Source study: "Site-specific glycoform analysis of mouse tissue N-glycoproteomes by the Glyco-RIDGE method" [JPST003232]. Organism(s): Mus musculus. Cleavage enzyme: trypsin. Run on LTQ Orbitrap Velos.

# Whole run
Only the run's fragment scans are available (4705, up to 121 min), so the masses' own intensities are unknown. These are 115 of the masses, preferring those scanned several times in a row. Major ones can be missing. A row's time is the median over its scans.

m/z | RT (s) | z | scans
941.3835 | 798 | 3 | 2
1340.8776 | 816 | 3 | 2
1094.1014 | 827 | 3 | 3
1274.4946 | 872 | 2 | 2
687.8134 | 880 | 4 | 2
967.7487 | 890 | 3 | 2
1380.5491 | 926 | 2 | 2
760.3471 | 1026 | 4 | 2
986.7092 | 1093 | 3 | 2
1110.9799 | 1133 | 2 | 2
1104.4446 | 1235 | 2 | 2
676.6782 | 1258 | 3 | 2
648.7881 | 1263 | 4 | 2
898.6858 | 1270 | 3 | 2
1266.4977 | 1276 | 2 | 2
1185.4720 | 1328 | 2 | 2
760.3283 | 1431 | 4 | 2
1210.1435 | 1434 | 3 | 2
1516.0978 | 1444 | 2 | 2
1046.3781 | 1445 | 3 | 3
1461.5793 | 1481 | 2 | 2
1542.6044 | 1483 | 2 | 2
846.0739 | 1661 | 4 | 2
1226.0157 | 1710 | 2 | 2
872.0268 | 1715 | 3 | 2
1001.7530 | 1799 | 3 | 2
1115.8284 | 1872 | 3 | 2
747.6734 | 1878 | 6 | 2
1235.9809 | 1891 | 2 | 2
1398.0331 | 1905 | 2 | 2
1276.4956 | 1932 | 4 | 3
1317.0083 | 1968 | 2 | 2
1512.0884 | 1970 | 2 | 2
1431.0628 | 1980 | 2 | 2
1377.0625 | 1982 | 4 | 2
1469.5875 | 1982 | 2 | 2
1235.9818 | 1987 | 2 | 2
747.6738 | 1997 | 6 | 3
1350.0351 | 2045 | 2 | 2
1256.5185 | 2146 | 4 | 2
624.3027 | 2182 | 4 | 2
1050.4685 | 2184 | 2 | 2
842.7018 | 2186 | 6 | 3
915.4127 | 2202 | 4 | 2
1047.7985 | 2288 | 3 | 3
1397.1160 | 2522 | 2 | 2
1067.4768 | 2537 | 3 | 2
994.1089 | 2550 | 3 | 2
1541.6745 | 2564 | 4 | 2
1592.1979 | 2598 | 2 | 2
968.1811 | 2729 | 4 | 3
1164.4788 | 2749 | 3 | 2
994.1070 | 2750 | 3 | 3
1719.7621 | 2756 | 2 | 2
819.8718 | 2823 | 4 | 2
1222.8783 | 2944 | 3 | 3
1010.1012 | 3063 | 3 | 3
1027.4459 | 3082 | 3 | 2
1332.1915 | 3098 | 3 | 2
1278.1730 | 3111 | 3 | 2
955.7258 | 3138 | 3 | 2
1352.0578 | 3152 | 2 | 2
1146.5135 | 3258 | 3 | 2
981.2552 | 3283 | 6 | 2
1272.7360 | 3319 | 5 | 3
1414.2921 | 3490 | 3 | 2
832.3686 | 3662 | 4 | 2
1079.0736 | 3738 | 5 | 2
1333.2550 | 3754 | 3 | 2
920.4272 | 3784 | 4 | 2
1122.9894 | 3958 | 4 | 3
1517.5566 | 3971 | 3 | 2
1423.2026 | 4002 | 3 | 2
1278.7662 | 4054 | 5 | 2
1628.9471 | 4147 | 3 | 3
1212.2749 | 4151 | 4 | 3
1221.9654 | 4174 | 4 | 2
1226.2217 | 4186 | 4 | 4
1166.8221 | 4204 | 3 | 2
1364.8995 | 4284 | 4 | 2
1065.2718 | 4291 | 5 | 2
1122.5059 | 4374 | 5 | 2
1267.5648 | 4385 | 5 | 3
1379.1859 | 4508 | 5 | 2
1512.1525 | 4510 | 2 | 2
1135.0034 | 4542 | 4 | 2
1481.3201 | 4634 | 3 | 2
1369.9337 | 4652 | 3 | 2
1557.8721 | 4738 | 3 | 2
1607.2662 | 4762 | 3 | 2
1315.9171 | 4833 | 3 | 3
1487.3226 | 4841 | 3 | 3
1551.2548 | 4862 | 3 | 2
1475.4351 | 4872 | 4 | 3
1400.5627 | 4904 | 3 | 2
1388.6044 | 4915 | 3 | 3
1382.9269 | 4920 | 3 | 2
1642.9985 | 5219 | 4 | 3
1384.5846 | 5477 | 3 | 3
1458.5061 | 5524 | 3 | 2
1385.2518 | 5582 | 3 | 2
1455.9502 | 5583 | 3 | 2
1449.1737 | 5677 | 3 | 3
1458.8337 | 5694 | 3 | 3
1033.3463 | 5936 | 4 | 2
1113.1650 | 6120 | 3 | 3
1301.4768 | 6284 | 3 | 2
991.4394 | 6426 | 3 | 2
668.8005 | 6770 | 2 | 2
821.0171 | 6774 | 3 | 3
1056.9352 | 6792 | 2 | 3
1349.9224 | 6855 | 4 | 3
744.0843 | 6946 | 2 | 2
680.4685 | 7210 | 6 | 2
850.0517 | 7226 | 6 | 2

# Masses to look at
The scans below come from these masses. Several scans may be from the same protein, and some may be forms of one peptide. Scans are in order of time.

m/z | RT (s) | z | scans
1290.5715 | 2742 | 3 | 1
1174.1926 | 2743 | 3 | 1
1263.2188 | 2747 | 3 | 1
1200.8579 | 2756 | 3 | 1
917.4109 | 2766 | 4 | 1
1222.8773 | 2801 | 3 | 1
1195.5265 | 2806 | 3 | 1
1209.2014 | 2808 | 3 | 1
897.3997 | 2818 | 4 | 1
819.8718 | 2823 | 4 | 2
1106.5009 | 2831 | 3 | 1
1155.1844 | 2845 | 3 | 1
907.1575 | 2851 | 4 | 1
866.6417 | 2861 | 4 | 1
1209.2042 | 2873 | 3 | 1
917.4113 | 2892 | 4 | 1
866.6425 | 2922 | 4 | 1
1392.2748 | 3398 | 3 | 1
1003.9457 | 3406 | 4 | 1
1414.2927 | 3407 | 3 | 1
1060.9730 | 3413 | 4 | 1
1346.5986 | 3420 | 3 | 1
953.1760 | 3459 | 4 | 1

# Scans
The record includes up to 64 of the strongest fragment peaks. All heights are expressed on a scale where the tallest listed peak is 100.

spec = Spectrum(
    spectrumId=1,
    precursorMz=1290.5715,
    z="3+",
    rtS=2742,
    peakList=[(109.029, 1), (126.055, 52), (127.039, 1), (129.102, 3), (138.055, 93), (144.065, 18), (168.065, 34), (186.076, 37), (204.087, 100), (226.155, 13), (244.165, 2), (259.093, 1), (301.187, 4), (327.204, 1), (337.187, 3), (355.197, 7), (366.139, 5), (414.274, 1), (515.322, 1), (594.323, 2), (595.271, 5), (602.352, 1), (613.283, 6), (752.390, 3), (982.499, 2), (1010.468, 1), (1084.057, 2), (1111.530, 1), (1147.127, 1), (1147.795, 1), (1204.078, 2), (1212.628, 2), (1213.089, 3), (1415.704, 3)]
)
Peaks accounted for:
129.102  y1-H2O
138.055  oxonium HexNAc fragment
144.065  oxonium HexNAc fragment
168.065  oxonium HexNAc-2H2O
186.076  oxonium HexNAc-H2O
204.087  oxonium HexNAc
226.155  y2-H2O
244.165  y2
259.093  b2
301.187  y3
337.187  int EPK-H2O
355.197  int EPK
366.139  oxonium HexHexNAc
414.274  y4
515.322  y5
594.323  int PKEPAA
595.271  b5-H2O
602.352  y6
613.283  b5
982.499  y20++
1010.468  b10
1111.530  Y0++
1212.628  y12
1213.089  Y1++
What it could be:
1. EEPKEPAASAPEAQANSTLGPK, glycosylated (about 1648 Da of glycan, composition uncertain) (prob. 90%)
Source protein: Protein disulfide-isomerase A2 (Pdia2, D3Z6P0)

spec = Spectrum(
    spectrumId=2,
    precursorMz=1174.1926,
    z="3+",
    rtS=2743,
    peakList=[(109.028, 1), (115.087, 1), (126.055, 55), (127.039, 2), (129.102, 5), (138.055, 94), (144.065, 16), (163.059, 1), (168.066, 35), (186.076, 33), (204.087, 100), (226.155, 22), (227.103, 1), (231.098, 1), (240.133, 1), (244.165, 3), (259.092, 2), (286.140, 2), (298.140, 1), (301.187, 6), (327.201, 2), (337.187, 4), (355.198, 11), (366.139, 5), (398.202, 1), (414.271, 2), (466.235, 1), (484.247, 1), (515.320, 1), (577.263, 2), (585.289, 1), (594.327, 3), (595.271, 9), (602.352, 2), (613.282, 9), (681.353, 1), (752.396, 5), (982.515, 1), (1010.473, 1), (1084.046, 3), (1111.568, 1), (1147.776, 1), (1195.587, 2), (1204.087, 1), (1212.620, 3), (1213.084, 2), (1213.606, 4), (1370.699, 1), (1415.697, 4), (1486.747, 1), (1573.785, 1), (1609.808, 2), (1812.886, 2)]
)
Peaks accounted for: no assignments
What it could be: unidentified

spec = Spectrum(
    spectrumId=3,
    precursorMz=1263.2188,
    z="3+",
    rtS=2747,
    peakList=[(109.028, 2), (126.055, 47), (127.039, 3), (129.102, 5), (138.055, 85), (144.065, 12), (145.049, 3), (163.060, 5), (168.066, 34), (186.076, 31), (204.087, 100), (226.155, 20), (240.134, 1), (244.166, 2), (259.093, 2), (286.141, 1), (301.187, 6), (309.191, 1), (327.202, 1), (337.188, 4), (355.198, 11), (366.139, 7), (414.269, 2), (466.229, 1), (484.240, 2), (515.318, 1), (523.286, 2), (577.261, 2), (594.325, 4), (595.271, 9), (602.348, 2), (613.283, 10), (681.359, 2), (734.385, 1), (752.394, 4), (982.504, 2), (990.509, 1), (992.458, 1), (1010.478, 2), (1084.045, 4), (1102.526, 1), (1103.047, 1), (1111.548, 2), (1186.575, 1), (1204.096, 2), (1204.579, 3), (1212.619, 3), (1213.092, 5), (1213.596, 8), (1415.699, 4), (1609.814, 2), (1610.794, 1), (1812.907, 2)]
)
Peaks accounted for:
129.102  y1-H2O
138.055  oxonium HexNAc fragment
144.065  oxonium HexNAc fragment
168.066  oxonium HexNAc-2H2O
186.076  oxonium HexNAc-H2O
204.087  oxonium HexNAc
226.155  y2-H2O
240.134  int PAA
244.166  y2
259.093  b2
301.187  y3
337.188  int EPK-H2O
355.198  int EPK
366.139  oxonium HexHexNAc
414.269  y4
466.229  b4-H2O
484.240  b4
515.318  y5
523.286  int PKEPA
594.325  int PKEPAA
595.271  b5-H2O
602.348  y6
613.283  b5
982.504  y20++
992.458  b10-H2O
1010.478  b10
1111.548  Y0++
1212.619  y12
1213.092  Y1++
1213.596  Y1++ isotope
1609.814  y17
What it could be:
1. EEPKEPAASAPEAQANSTLGPK with an N-glycan of about 1566 Da, composition not settled (prob. 90%)
Source protein: Protein disulfide-isomerase A2 (Pdia2, D3Z6P0)

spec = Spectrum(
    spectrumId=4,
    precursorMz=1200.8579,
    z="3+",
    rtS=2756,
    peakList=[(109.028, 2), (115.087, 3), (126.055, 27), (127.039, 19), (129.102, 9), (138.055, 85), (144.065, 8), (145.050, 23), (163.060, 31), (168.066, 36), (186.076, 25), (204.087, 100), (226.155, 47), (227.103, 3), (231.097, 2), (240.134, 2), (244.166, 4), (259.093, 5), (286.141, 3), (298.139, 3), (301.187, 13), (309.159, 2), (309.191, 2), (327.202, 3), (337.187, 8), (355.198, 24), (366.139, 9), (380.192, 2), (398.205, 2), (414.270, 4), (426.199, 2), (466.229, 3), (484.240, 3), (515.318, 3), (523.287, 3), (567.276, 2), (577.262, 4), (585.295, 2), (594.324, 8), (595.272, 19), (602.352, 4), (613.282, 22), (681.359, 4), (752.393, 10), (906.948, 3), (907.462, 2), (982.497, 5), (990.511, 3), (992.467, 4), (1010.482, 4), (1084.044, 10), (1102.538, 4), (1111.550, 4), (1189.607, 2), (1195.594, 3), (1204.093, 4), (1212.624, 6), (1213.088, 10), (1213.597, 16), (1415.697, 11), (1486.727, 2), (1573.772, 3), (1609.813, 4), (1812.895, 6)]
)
Peaks accounted for:
129.102  y1-H2O
138.055  oxonium HexNAc fragment
144.065  oxonium HexNAc fragment
168.066  oxonium HexNAc-2H2O
186.076  oxonium HexNAc-H2O
204.087  oxonium HexNAc
226.155  y2-H2O
227.103  int EP
231.097  a2
240.134  int PAA
244.166  y2
259.093  b2
298.139  b5-H2O++
301.187  y3
337.187  int EPK-H2O
355.198  int EPK
366.139  oxonium HexHexNAc
398.205  int PAASA
414.270  y4
426.199  int PEAQ
466.229  b4-H2O
484.240  b4
515.318  y5
523.287  int PKEPA
594.324  int PKEPAA
595.272  b5-H2O
602.352  y6
613.282  b5
982.497  y20++
992.467  b10-H2O
1010.482  b10
1111.550  Y0++
1195.594  y12-NH3
1212.624  y12
1213.088  Y1++
1213.597  Y1++ isotope
1609.813  y17
What it could be:
1. EEPKEPAASAPEAQAN[+1378.4757]STLGPK (prob. 90%)
Source protein: Protein disulfide-isomerase A2 (Pdia2, D3Z6P0)

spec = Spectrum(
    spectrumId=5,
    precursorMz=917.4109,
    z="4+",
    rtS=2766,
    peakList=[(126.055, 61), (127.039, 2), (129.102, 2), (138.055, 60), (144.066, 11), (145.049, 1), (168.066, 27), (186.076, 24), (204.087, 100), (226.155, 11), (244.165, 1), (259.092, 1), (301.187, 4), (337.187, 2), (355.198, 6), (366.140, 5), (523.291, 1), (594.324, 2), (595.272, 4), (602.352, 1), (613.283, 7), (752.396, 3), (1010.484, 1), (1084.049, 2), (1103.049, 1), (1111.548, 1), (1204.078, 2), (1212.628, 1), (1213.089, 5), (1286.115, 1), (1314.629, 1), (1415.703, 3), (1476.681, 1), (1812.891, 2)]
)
Peaks accounted for:
129.102  y1-H2O
138.055  oxonium HexNAc fragment
144.066  oxonium HexNAc fragment
168.066  oxonium HexNAc-2H2O
186.076  oxonium HexNAc-H2O
204.087  oxonium HexNAc
226.155  y2-H2O
244.165  y2
259.092  b2
301.187  y3
337.187  int EPK-H2O
355.198  int EPK
366.140  oxonium HexHexNAc
523.291  int PKEPA
594.324  int PKEPAA
595.272  b5-H2O
602.352  y6
613.283  b5
1010.484  b10
1111.548  Y0++
1212.628  y12
1213.089  Y1++
1286.115  Y1+Fuc++
1314.629  Y2++
1476.681  Y4++
What it could be:
1. EEPKEPAASAPEAQAN[+1444.5339]STLGPK (prob. 90%)
Source protein: Protein disulfide-isomerase A2 (Pdia2, D3Z6P0)

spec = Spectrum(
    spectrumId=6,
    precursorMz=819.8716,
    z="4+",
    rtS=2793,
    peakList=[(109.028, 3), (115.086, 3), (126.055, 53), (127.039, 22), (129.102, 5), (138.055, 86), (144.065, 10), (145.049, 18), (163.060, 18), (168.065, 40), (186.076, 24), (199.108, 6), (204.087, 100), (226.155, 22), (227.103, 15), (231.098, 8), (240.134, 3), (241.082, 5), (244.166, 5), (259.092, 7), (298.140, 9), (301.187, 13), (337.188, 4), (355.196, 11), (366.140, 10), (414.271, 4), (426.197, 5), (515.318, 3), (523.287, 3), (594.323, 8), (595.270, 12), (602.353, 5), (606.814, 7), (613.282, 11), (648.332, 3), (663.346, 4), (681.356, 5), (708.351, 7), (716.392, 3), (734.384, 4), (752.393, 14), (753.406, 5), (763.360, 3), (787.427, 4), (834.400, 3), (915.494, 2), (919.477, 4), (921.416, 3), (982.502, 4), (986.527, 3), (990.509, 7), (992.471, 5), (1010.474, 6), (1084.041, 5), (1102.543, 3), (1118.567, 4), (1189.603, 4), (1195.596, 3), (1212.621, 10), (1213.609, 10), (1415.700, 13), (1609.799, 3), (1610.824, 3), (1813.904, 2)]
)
Peaks accounted for: no assignments
What it could be: no reliable match

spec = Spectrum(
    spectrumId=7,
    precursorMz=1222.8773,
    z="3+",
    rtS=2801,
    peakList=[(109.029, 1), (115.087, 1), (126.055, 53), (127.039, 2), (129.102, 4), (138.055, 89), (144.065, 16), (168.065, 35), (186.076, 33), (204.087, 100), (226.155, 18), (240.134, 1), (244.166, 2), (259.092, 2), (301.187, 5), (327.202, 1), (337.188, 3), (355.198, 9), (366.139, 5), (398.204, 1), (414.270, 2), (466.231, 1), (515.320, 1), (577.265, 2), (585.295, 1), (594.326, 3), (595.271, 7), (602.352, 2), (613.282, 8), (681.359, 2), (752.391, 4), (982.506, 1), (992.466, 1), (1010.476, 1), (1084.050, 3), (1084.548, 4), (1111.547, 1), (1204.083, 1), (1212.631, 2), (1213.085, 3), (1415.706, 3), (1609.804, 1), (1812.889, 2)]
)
Peaks accounted for:
129.102  y1-H2O
138.055  oxonium HexNAc fragment
144.065  oxonium HexNAc fragment
168.065  oxonium HexNAc-2H2O
186.076  oxonium HexNAc-H2O
204.087  oxonium HexNAc
226.155  y2-H2O
240.134  int PAA
244.166  y2
259.092  b2
301.187  y3
337.188  int EPK-H2O
355.198  int EPK
366.139  oxonium HexHexNAc
398.204  int PAASA
414.270  y4
466.231  b4-H2O
515.320  y5
594.326  int PKEPAA
595.271  b5-H2O
602.352  y6
613.282  b5
982.506  y20++
992.466  b10-H2O
1010.476  b10
1111.547  Y0++
1212.631  y12
1213.085  Y1++
1609.804  y17
What it could be:
1. EEPKEPAASAPEAQANSTLGPK carrying about 1445 Da of N-glycan of unsettled composition (prob. 90%)
Source protein: Protein disulfide-isomerase A2 (Pdia2, D3Z6P0)

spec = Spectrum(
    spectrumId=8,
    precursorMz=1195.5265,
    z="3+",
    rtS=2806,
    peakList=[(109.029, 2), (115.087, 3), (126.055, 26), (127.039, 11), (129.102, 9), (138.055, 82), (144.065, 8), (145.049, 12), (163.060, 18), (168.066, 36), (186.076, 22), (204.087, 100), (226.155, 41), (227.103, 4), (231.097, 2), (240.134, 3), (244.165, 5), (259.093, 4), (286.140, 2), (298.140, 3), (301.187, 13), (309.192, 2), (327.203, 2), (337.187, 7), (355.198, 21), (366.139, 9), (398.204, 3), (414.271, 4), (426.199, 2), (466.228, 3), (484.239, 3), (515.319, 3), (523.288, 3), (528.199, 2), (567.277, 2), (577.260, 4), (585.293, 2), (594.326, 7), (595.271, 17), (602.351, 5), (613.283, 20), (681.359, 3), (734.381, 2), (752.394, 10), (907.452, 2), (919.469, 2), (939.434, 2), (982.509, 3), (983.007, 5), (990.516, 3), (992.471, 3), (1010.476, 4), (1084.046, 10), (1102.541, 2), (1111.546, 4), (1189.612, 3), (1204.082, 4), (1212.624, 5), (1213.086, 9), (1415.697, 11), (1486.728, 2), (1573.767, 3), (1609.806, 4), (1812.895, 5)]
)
Peaks accounted for:
129.102  y1-H2O
138.055  oxonium HexNAc fragment
144.065  oxonium HexNAc fragment
168.066  oxonium HexNAc-2H2O
186.076  oxonium HexNAc-H2O
204.087  oxonium HexNAc
226.155  y2-H2O
227.103  int EP
231.097  a2
240.134  int PAA
244.165  y2
259.093  b2
298.140  b5-H2O++
301.187  y3
337.187  int EPK-H2O
355.198  int EPK
366.139  oxonium HexHexNAc
398.204  int PAASA
414.271  y4
426.199  int PEAQ
466.228  b4-H2O
484.239  b4
515.319  y5
523.288  int PKEPA
594.326  int PKEPAA
595.271  b5-H2O
602.351  y6
613.283  b5
939.434  b9
982.509  y20++
983.007  y20++ isotope
992.471  b10-H2O
1010.476  b10
1111.546  Y0++
1212.624  y12
1213.086  Y1++
1609.806  y17
What it could be:
1. EEPKEPAASAPEAQANSTLGPK with an N-glycan of about 1362 Da, composition not settled (prob. 90%)
Source protein: Protein disulfide-isomerase A2 (Pdia2, D3Z6P0)

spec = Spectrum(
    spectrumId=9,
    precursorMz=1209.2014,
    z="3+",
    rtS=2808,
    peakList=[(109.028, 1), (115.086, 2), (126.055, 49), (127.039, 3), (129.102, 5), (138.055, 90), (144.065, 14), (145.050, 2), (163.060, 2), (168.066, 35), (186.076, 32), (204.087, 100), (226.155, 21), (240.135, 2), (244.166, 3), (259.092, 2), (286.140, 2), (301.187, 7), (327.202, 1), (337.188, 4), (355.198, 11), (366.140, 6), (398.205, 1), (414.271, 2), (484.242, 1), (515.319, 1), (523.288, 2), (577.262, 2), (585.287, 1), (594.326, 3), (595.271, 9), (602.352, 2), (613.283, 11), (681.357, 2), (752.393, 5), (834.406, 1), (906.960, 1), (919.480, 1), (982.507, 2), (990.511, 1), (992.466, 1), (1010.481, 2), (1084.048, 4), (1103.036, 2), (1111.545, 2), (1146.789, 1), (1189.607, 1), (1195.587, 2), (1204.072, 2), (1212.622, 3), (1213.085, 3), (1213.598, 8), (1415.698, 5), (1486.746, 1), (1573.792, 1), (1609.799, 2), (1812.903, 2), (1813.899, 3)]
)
Peaks accounted for:
129.102  y1-H2O
138.055  oxonium HexNAc fragment
144.065  oxonium HexNAc fragment
168.066  oxonium HexNAc-2H2O
186.076  oxonium HexNAc-H2O
204.087  oxonium HexNAc
226.155  y2-H2O
240.135  int PAA
244.166  y2
259.092  b2
301.187  y3
337.188  int EPK-H2O
355.198  int EPK
366.140  oxonium HexHexNAc
398.205  int PAASA
414.271  y4
484.242  b4
515.319  y5
523.288  int PKEPA
585.287  a5
594.326  int PKEPAA
595.271  b5-H2O
602.352  y6
613.283  b5
834.406  b8-H2O
982.507  y20++
992.466  b10-H2O
1010.481  b10
1111.545  Y0++
1195.587  y12-NH3
1212.622  y12
1213.085  Y1++
1213.598  Y1++ isotope
What it could be:
1. EEPKEPAASAPEAQANSTLGPK plus an N-glycan near 1403 Da; its composition is open (prob. 90%)
Source protein: Protein disulfide-isomerase A2 (Pdia2, D3Z6P0)

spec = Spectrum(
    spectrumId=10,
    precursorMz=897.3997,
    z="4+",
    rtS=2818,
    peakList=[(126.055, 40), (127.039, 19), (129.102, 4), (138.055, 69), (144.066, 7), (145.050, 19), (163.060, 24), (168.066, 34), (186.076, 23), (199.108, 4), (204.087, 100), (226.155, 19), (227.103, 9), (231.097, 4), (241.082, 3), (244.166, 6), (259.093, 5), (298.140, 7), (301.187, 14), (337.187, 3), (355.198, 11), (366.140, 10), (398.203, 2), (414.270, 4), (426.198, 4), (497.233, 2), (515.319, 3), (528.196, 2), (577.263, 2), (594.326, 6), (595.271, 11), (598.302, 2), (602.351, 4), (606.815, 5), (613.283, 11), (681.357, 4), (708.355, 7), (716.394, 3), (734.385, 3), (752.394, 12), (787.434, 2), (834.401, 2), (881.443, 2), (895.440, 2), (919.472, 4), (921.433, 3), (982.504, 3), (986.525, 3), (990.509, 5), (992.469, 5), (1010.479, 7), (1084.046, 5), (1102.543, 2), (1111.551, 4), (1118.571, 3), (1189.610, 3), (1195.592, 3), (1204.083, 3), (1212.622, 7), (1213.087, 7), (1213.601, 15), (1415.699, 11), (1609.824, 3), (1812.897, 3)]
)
Peaks accounted for:
129.102  y1-H2O
138.055  oxonium HexNAc fragment
144.066  oxonium HexNAc fragment
168.066  oxonium HexNAc-2H2O
186.076  oxonium HexNAc-H2O
199.108  int EP-CO
204.087  oxonium HexNAc
226.155  y2-H2O
227.103  int EP
231.097  a2
241.082  b2-H2O
244.166  y2
259.093  b2
298.140  b5-H2O++
301.187  y3
337.187  int EPK-H2O
355.198  int EPK
366.140  oxonium HexHexNAc
398.203  int PAASA
414.270  y4
426.198  int PEAQ
497.233  b10-NH3++
515.319  y5
528.196  oxonium Hex2HexNAc
594.326  int PKEPAA
595.271  b5-H2O
598.302  y12-NH3++
602.351  y6
606.815  y12++
613.283  b5
716.394  y7
787.434  y8
834.401  b8-H2O
921.433  b9-H2O
982.504  y20++
986.525  y10
992.469  b10-H2O
1010.479  b10
1111.551  Y0++
1195.592  y12-NH3
1212.622  y12
1213.087  Y1++
1609.824  y17
What it could be:
1. EEPKEPAASAPEAQANSTLGPK plus an N-glycan near 1362 Da; its composition is open, taking the precursor as the M+2 isotope peak (prob. 90%)
Source protein: Protein disulfide-isomerase A2 (Pdia2, D3Z6P0)

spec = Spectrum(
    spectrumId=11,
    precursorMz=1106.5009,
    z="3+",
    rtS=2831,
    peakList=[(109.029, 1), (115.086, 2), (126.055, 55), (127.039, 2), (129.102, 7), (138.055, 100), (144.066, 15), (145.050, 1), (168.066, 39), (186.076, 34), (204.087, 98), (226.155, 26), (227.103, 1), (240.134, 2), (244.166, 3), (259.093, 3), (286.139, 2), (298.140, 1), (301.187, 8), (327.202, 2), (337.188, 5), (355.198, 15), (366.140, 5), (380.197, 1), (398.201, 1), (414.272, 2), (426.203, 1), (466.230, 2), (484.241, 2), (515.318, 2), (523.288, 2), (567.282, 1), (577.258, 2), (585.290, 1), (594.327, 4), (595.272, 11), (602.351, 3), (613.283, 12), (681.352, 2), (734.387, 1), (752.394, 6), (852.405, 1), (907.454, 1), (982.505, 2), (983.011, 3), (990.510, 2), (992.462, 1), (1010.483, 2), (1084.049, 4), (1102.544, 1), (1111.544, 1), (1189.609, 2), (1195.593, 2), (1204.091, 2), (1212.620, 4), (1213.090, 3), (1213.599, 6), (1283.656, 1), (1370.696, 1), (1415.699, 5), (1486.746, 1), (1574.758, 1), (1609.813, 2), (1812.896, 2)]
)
Peaks accounted for:
129.102  y1-H2O
138.055  oxonium HexNAc fragment
144.066  oxonium HexNAc fragment
168.066  oxonium HexNAc-2H2O
186.076  oxonium HexNAc-H2O
204.087  oxonium HexNAc
226.155  y2-H2O
227.103  int EP
240.134  int PAA
244.166  y2
259.093  b2
298.140  b5-H2O++
301.187  y3
337.188  int EPK-H2O
355.198  int EPK
366.140  oxonium HexHexNAc
398.201  int PAASA
414.272  y4
466.230  b4-H2O
484.241  b4
515.318  y5
523.288  int PKEPA
585.290  a5
594.327  int PKEPAA
595.272  b5-H2O
602.351  y6
613.283  b5
852.405  b8
982.505  y20++
983.011  y20++ isotope
992.462  b10-H2O
1010.483  b10
1111.544  Y0++
1195.593  y12-NH3
1212.620  y12
1213.090  Y1++
1213.599  Y1++ isotope
1283.656  y13
1370.696  y14
1609.813  y17
What it could be:
1. EEPKEPAASAPEAQAN[+1095.3966]STLGPK (prob. 90%)
Source protein: Protein disulfide-isomerase A2 (Pdia2, D3Z6P0)

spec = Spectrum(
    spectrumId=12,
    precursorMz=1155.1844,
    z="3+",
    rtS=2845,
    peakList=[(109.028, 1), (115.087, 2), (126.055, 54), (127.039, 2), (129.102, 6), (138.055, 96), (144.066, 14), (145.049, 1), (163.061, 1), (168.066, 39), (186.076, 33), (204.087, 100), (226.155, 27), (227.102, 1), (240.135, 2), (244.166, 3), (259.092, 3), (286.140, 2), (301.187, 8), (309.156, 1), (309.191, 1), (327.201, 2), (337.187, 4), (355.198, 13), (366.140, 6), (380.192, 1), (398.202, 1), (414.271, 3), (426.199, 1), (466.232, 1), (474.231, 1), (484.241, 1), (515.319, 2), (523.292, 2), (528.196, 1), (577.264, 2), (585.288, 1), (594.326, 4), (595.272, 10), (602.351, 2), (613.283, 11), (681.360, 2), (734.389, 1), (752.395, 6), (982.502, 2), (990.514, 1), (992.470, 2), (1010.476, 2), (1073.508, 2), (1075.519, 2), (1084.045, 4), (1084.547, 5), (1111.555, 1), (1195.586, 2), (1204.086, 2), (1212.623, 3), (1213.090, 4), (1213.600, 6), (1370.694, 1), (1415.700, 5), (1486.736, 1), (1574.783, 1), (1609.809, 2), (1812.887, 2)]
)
Peaks accounted for:
129.102  y1-H2O
138.055  oxonium HexNAc fragment
144.066  oxonium HexNAc fragment
168.066  oxonium HexNAc-2H2O
186.076  oxonium HexNAc-H2O
204.087  oxonium HexNAc
226.155  y2-H2O
227.102  int EP
240.135  int PAA
244.166  y2
259.092  b2
301.187  y3
337.187  int EPK-H2O
355.198  int EPK
366.140  oxonium HexHexNAc
398.202  int PAASA
414.271  y4
426.199  int PEAQ
466.232  b4-H2O
484.241  b4
515.319  y5
523.292  int PKEPA
528.196  oxonium Hex2HexNAc
585.288  a5
594.326  int PKEPAA
595.272  b5-H2O
602.351  y6
613.283  b5
982.502  y20++
992.470  b10-H2O
1010.476  b10
1111.555  Y0++
1195.586  y12-NH3
1212.623  y12
1213.090  Y1++
1213.600  Y1++ isotope
1370.694  y14
1609.809  y17
What it could be:
1. EEPKEPAASAPEAQANSTLGPK plus an N-glycan near 1241 Da; its composition is open (prob. 90%)
Source protein: Protein disulfide-isomerase A2 (Pdia2, D3Z6P0)

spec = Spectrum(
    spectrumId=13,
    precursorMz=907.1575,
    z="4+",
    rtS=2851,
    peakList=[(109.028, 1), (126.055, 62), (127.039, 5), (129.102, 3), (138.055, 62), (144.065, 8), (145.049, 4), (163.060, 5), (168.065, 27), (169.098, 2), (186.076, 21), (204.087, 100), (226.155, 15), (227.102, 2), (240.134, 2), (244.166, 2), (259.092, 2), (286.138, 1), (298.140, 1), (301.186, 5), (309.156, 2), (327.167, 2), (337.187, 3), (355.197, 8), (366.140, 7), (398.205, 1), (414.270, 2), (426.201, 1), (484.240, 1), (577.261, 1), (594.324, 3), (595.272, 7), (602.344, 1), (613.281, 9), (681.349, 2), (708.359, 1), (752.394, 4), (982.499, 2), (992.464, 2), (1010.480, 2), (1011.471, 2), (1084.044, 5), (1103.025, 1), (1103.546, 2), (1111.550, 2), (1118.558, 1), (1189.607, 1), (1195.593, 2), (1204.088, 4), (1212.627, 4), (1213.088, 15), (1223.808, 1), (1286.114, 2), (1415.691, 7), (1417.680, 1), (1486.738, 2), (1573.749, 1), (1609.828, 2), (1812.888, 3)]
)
Peaks accounted for:
129.102  y1-H2O
138.055  oxonium HexNAc fragment
144.065  oxonium HexNAc fragment
168.065  oxonium HexNAc-2H2O
169.098  int PA
186.076  oxonium HexNAc-H2O
204.087  oxonium HexNAc
226.155  y2-H2O
227.102  int EP
240.134  int PAA
244.166  y2
259.092  b2
298.140  b5-H2O++
301.186  y3
327.167  int PAAS
337.187  int EPK-H2O
355.197  int EPK
366.140  oxonium HexHexNAc
398.205  int PAASA
414.270  y4
426.201  int PEAQ
484.240  b4
594.324  int PKEPAA
595.272  b5-H2O
602.344  y6
613.281  b5
982.499  y20++
992.464  b10-H2O
1010.480  b10
1111.550  Y0++
1195.593  y12-NH3
1212.627  y12
1213.088  Y1++
1286.114  Y1+Fuc++
1609.828  y17
What it could be:
1. EEPKEPAASAPEAQAN[+1403.5073]STLGPK (prob. 90%)
Source protein: Protein disulfide-isomerase A2 (Pdia2, D3Z6P0)

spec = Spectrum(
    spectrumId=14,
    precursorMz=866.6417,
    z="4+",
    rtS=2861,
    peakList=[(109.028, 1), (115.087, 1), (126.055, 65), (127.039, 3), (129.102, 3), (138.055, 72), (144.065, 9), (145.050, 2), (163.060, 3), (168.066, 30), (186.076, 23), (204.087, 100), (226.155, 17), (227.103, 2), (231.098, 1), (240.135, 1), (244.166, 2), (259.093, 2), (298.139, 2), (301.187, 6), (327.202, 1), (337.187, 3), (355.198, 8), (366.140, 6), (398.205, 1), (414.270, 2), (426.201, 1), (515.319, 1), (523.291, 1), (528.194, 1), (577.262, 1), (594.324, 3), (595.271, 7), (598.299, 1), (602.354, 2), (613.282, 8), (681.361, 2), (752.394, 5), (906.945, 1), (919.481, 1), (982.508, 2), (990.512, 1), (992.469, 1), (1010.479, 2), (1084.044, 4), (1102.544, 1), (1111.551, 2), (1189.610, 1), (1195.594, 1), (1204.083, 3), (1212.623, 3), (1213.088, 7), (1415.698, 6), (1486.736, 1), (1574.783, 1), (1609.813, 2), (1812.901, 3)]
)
Peaks accounted for:
129.102  y1-H2O
138.055  oxonium HexNAc fragment
144.065  oxonium HexNAc fragment
168.066  oxonium HexNAc-2H2O
186.076  oxonium HexNAc-H2O
204.087  oxonium HexNAc
226.155  y2-H2O
227.103  int EP
231.098  a2
240.135  int PAA
244.166  y2
259.093  b2
298.139  b5-H2O++
301.187  y3
337.187  int EPK-H2O
355.198  int EPK
366.140  oxonium HexHexNAc
398.205  int PAASA
414.270  y4
426.201  int PEAQ
515.319  y5
523.291  int PKEPA
528.194  oxonium Hex2HexNAc
594.324  int PKEPAA
595.271  b5-H2O
598.299  y12-NH3++
602.354  y6
613.282  b5
982.508  y20++
992.469  b10-H2O
1010.479  b10
1111.551  Y0++
1195.594  y12-NH3
1212.623  y12
1213.088  Y1++
1609.813  y17
What it could be:
1. EEPKEPAASAPEAQANSTLGPK plus an N-glycan near 1241 Da; its composition is open (prob. 90%)
Source protein: Protein disulfide-isomerase A2 (Pdia2, D3Z6P0)

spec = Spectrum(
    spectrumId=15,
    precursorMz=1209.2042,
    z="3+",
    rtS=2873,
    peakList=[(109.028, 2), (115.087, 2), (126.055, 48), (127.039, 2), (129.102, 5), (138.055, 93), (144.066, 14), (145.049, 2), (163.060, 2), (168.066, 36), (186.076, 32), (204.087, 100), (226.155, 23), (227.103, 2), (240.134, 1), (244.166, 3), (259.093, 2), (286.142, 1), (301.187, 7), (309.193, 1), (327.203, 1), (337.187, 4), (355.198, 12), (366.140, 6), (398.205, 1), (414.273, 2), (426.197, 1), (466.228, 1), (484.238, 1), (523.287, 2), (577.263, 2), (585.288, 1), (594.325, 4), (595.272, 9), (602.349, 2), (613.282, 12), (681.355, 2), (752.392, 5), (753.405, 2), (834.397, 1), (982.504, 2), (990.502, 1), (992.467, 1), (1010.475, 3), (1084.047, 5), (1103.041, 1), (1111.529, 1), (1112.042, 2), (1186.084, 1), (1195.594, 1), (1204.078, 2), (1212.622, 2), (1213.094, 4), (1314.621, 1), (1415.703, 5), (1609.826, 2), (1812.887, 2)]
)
Peaks accounted for:
129.102  y1-H2O
138.055  oxonium HexNAc fragment
144.066  oxonium HexNAc fragment
168.066  oxonium HexNAc-2H2O
186.076  oxonium HexNAc-H2O
204.087  oxonium HexNAc
226.155  y2-H2O
227.103  int EP
240.134  int PAA
244.166  y2
259.093  b2
301.187  y3
337.187  int EPK-H2O
355.198  int EPK
366.140  oxonium HexHexNAc
398.205  int PAASA
414.273  y4
426.197  int PEAQ
466.228  b4-H2O
484.238  b4
523.287  int PKEPA
585.288  a5
594.325  int PKEPAA
595.272  b5-H2O
602.349  y6
613.282  b5
834.397  b8-H2O
982.504  y20++
992.467  b10-H2O
1010.475  b10
1195.594  y12-NH3
1212.622  y12
1213.094  Y1++
1314.621  Y2++
1609.826  y17
What it could be:
1. EEPKEPAASAPEAQANSTLGPK plus an N-glycan near 1404 Da; its composition is open (prob. 90%)
Source protein: Protein disulfide-isomerase A2 (Pdia2, D3Z6P0)

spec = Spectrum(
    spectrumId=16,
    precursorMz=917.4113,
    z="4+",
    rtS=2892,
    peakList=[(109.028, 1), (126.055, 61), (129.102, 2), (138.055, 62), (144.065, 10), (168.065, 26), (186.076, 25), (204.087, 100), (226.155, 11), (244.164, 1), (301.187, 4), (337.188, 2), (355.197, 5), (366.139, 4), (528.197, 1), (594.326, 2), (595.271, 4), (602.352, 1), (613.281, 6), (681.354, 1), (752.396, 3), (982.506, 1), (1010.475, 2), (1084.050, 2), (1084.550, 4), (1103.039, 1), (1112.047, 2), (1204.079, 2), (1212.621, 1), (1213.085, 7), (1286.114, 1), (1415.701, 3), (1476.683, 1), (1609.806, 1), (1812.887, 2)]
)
Peaks accounted for:
129.102  y1-H2O
138.055  oxonium HexNAc fragment
144.065  oxonium HexNAc fragment
168.065  oxonium HexNAc-2H2O
186.076  oxonium HexNAc-H2O
204.087  oxonium HexNAc
226.155  y2-H2O
244.164  y2
301.187  y3
337.188  int EPK-H2O
355.197  int EPK
366.139  oxonium HexHexNAc
528.197  oxonium Hex2HexNAc
594.326  int PKEPAA
595.271  b5-H2O
602.352  y6
613.281  b5
982.506  y20++
1010.475  b10
1212.621  y12
1213.085  Y1++
1286.114  Y1+Fuc++
1476.683  Y4++
1609.806  y17
What it could be:
1. EEPKEPAASAPEAQAN[+1444.5339]STLGPK (prob. 90%)
Source protein: Protein disulfide-isomerase A2 (Pdia2, D3Z6P0)

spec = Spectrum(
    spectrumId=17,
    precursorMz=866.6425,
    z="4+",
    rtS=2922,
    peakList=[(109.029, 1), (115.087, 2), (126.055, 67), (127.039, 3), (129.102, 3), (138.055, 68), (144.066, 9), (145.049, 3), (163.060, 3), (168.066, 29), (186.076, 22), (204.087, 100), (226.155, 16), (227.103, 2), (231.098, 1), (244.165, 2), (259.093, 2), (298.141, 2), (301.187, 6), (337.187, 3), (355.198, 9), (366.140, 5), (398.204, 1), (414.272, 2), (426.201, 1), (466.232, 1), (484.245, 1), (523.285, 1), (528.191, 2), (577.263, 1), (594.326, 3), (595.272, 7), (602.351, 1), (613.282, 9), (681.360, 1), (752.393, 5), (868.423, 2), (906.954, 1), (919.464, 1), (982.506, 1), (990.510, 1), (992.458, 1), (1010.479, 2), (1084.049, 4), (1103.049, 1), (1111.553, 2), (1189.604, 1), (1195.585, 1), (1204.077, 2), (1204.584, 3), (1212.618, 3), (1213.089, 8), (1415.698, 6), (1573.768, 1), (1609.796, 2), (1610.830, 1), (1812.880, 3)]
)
Peaks accounted for:
129.102  y1-H2O
138.055  oxonium HexNAc fragment
144.066  oxonium HexNAc fragment
168.066  oxonium HexNAc-2H2O
186.076  oxonium HexNAc-H2O
204.087  oxonium HexNAc
226.155  y2-H2O
227.103  int EP
231.098  a2
244.165  y2
259.093  b2
298.141  b5-H2O++
301.187  y3
337.187  int EPK-H2O
355.198  int EPK
366.140  oxonium HexHexNAc
398.204  int PAASA
414.272  y4
426.201  int PEAQ
466.232  b4-H2O
484.245  b4
523.285  int PKEPA
528.191  oxonium Hex2HexNAc
594.326  int PKEPAA
595.272  b5-H2O
602.351  y6
613.282  b5
982.506  y20++
1010.479  b10
1111.553  Y0++
1195.585  y12-NH3
1212.618  y12
1213.089  Y1++
What it could be:
1. EEPKEPAASAPEAQANSTLGPK carrying about 1241 Da of N-glycan of unsettled composition (prob. 90%)
Source protein: Protein disulfide-isomerase A2 (Pdia2, D3Z6P0)

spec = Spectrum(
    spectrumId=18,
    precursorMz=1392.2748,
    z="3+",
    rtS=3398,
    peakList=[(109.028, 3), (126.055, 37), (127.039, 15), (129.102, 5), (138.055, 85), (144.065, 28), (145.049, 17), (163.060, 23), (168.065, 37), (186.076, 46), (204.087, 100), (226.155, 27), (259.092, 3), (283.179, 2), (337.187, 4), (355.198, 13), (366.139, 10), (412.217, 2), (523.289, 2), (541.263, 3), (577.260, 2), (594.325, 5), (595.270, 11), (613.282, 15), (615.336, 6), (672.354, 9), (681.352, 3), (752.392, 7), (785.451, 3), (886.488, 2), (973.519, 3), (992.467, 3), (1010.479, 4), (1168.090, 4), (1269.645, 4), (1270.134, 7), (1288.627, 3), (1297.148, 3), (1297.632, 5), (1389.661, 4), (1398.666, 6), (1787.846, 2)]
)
Peaks accounted for: no assignments
What it could be: unassigned

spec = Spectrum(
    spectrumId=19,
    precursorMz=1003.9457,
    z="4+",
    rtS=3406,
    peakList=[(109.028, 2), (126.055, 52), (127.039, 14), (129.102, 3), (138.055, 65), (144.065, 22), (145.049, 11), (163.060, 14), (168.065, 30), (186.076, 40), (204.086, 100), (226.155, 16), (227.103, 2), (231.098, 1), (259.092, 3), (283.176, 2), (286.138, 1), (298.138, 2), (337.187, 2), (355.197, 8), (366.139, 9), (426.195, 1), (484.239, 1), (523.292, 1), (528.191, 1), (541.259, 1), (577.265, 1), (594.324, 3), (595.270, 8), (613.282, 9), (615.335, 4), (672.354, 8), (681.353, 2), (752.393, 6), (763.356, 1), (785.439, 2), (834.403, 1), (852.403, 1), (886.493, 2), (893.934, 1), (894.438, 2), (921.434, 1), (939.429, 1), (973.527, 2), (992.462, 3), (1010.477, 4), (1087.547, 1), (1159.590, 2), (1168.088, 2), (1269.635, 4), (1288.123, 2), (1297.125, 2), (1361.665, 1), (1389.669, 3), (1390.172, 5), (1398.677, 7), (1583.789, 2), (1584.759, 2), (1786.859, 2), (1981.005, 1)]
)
Peaks accounted for:
138.055  oxonium HexNAc fragment
144.065  oxonium HexNAc fragment
168.065  oxonium HexNAc-2H2O
186.076  oxonium HexNAc-H2O
204.086  oxonium HexNAc
226.155  int PK
227.103  int EP
231.098  a2
259.092  b2
283.176  int GPK
298.138  b5-H2O++
337.187  int EPK-H2O
355.197  int EPK
366.139  oxonium HexHexNAc
426.195  int PEAQ
484.239  b4
528.191  oxonium Hex2HexNAc
594.324  int PKEPAA
595.270  b5-H2O
613.282  b5
615.335  y5
672.354  y6
763.356  b7-H2O
785.439  y7
834.403  b8-H2O
852.403  b8
886.493  y8
921.434  b9-H2O
939.429  b9
973.527  y9
992.462  b10-H2O
1010.477  b10
1159.590  y23-NH3++
1168.088  y23++
1269.635  y12-NH3
1297.125  Y0++
1398.677  Y1++
1583.789  y15
1981.005  y20
What it could be:
1. EEPKEPAASAPEAQAN[+1419.5022]STLGPKEEL (prob. 90%)
Source protein: Protein disulfide-isomerase A2 (Pdia2, D3Z6P0)

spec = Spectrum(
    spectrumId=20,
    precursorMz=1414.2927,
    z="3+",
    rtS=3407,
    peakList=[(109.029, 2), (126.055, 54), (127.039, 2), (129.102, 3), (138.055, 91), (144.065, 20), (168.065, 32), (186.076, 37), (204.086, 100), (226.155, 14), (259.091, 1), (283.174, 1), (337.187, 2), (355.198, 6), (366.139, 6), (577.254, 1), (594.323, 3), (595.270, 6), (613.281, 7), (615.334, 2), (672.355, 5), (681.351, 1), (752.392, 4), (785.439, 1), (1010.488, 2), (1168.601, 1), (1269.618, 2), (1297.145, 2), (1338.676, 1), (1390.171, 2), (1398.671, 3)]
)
Peaks accounted for: no assignments
What it could be: no peptide assigned

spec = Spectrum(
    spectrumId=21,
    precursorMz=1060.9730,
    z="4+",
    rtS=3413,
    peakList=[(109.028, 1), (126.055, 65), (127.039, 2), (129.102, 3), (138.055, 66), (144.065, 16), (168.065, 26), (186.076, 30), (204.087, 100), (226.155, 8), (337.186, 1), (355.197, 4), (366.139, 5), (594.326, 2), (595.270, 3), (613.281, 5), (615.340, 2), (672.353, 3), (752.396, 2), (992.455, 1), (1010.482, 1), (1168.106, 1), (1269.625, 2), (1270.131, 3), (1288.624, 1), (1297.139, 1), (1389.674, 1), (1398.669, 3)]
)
Peaks accounted for:
138.055  oxonium HexNAc fragment
144.065  oxonium HexNAc fragment
168.065  oxonium HexNAc-2H2O
186.076  oxonium HexNAc-H2O
204.087  oxonium HexNAc
226.155  int PK
337.186  int EPK-H2O
355.197  int EPK
366.139  oxonium HexHexNAc
594.326  int PKEPAA
595.270  b5-H2O
613.281  b5
615.340  y5
672.353  y6
992.455  b10-H2O
1010.482  b10
1168.106  y23++
1269.625  y12-NH3
1297.139  Y0++
1398.669  Y1++
What it could be:
1. EEPKEPAASAPEAQANSTLGPKEEL plus an N-glycan near 1648 Da; its composition is open (prob. 90%)
Source protein: Protein disulfide-isomerase A2 (Pdia2, D3Z6P0)

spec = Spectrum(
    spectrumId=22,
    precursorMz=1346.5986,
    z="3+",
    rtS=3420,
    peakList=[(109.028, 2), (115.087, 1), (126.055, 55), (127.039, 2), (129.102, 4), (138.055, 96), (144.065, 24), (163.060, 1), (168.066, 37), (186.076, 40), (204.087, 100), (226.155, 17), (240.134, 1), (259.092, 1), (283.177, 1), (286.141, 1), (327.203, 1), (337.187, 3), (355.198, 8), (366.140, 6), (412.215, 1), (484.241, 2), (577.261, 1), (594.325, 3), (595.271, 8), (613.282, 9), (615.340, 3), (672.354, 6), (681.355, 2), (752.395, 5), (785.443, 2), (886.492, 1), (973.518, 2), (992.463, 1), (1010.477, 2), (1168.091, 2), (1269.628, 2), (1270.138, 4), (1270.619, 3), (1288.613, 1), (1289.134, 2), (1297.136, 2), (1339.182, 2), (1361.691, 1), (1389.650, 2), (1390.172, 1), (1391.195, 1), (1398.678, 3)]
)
Peaks accounted for:
138.055  oxonium HexNAc fragment
144.065  oxonium HexNAc fragment
168.066  oxonium HexNAc-2H2O
186.076  oxonium HexNAc-H2O
204.087  oxonium HexNAc
226.155  int PK
240.134  int PAA
259.092  b2
283.177  int GPK
337.187  int EPK-H2O
355.198  int EPK
366.140  oxonium HexHexNAc
412.215  int GPKE
484.241  b4
594.325  int PKEPAA
595.271  b5-H2O
613.282  b5
615.340  y5
672.354  y6
785.443  y7
886.492  y8
973.518  y9
992.463  b10-H2O
1010.477  b10
1168.091  y23++
1269.628  y12-NH3
1297.136  Y0++
1398.678  Y1++
What it could be:
1. EEPKEPAASAPEAQANSTLGPKEEL with an N-glycan of about 1445 Da, composition not settled (prob. 90%)
Source protein: Protein disulfide-isomerase A2 (Pdia2, D3Z6P0)

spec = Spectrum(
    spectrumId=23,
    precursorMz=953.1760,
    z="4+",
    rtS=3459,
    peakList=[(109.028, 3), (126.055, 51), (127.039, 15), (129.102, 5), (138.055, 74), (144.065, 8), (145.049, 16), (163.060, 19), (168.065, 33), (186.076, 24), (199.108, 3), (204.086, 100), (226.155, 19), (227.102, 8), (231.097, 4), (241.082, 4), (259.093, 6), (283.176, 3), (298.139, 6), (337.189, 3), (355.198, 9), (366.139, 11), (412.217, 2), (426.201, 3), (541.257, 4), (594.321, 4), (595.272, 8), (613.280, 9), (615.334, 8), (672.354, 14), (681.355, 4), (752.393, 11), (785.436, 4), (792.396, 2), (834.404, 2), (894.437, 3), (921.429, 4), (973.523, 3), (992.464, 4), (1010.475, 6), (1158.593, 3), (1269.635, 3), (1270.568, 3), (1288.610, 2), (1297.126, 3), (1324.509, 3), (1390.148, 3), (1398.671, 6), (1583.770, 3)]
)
Peaks accounted for:
138.055  oxonium HexNAc fragment
144.065  oxonium HexNAc fragment
168.065  oxonium HexNAc-2H2O
186.076  oxonium HexNAc-H2O
199.108  int EP-CO
204.086  oxonium HexNAc
226.155  int PK
227.102  int EP
231.097  a2
241.082  b2-H2O
259.093  b2
283.176  int GPK
298.139  b5-H2O++
355.198  int EPK
366.139  oxonium HexHexNAc
412.217  int GPKE
594.321  int PKEPAA
595.272  b5-H2O
613.280  b5
615.334  y5
672.354  y6
785.436  y7
792.396  y15++
834.404  b8-H2O
921.429  b9-H2O
973.523  y9
992.464  b10-H2O
1010.475  b10
1158.593  y11
1269.635  y12-NH3
1270.568  precursor+++
1297.126  Y0++
1398.671  Y1++
1583.770  y15
What it could be:
1. EEPKEPAASAPEAQAN[+1216.4229]STLGPKEEL (prob. 90%)
Source protein: Protein disulfide-isomerase A2 (Pdia2, D3Z6P0)

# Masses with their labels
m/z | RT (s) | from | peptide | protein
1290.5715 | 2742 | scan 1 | EEPKEPAASAPEAQANSTLGPK with an N-glycan of about 1648 Da, composition not settled | Pdia2
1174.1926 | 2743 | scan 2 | unlabelled | -
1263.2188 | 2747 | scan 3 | EEPKEPAASAPEAQANSTLGPK plus an N-glycan near 1566 Da; its composition is open | Pdia2
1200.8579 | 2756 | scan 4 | EEPKEPAASAPEAQAN[+1378.4757]STLGPK | Pdia2
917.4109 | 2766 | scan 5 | EEPKEPAASAPEAQAN[+1444.5339]STLGPK | Pdia2
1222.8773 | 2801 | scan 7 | EEPKEPAASAPEAQANSTLGPK plus an N-glycan near 1445 Da; its composition is open | Pdia2
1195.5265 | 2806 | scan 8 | EEPKEPAASAPEAQANSTLGPK with an N-glycan of about 1362 Da, composition not settled | Pdia2
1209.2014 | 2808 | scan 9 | EEPKEPAASAPEAQANSTLGPK, glycosylated (about 1403 Da of glycan, composition uncertain) | Pdia2
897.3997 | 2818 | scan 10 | EEPKEPAASAPEAQANSTLGPK plus an N-glycan near 1362 Da; its composition is open, taking the precursor as the M+2 isotope peak | Pdia2
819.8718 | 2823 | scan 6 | unlabelled | -
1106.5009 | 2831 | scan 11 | EEPKEPAASAPEAQAN[+1095.3966]STLGPK | Pdia2
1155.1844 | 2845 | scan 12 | EEPKEPAASAPEAQANSTLGPK plus an N-glycan near 1241 Da; its composition is open | Pdia2
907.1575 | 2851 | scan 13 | EEPKEPAASAPEAQAN[+1403.5073]STLGPK | Pdia2
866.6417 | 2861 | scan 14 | EEPKEPAASAPEAQANSTLGPK, glycosylated (about 1241 Da of glycan, composition uncertain) | Pdia2
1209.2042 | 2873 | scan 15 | EEPKEPAASAPEAQANSTLGPK plus an N-glycan near 1404 Da; its composition is open | Pdia2
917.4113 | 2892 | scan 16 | EEPKEPAASAPEAQAN[+1444.5339]STLGPK | Pdia2
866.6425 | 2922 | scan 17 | EEPKEPAASAPEAQANSTLGPK with an N-glycan of about 1241 Da, composition not settled | Pdia2
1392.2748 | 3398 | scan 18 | unlabelled | -
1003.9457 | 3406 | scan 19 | EEPKEPAASAPEAQAN[+1419.5022]STLGPKEEL | Pdia2
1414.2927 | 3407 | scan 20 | unlabelled | -
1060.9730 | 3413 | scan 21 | EEPKEPAASAPEAQANSTLGPKEEL carrying about 1648 Da of N-glycan of unsettled composition | Pdia2
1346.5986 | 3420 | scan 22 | EEPKEPAASAPEAQANSTLGPKEEL with an N-glycan of about 1445 Da, composition not settled | Pdia2
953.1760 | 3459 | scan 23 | EEPKEPAASAPEAQAN[+1216.4229]STLGPKEEL | Pdia2

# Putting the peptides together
- Scans 1, 3, 4, 5, 7, 8, 9, 10, 11, 12, 13, 14, 15, 16, 17, 19, 21, 22 and 23: 2 peptides of Protein disulfide-isomerase A2 (Pdia2, D3Z6P0). These scans cover residues 503-527 of its 527 residues.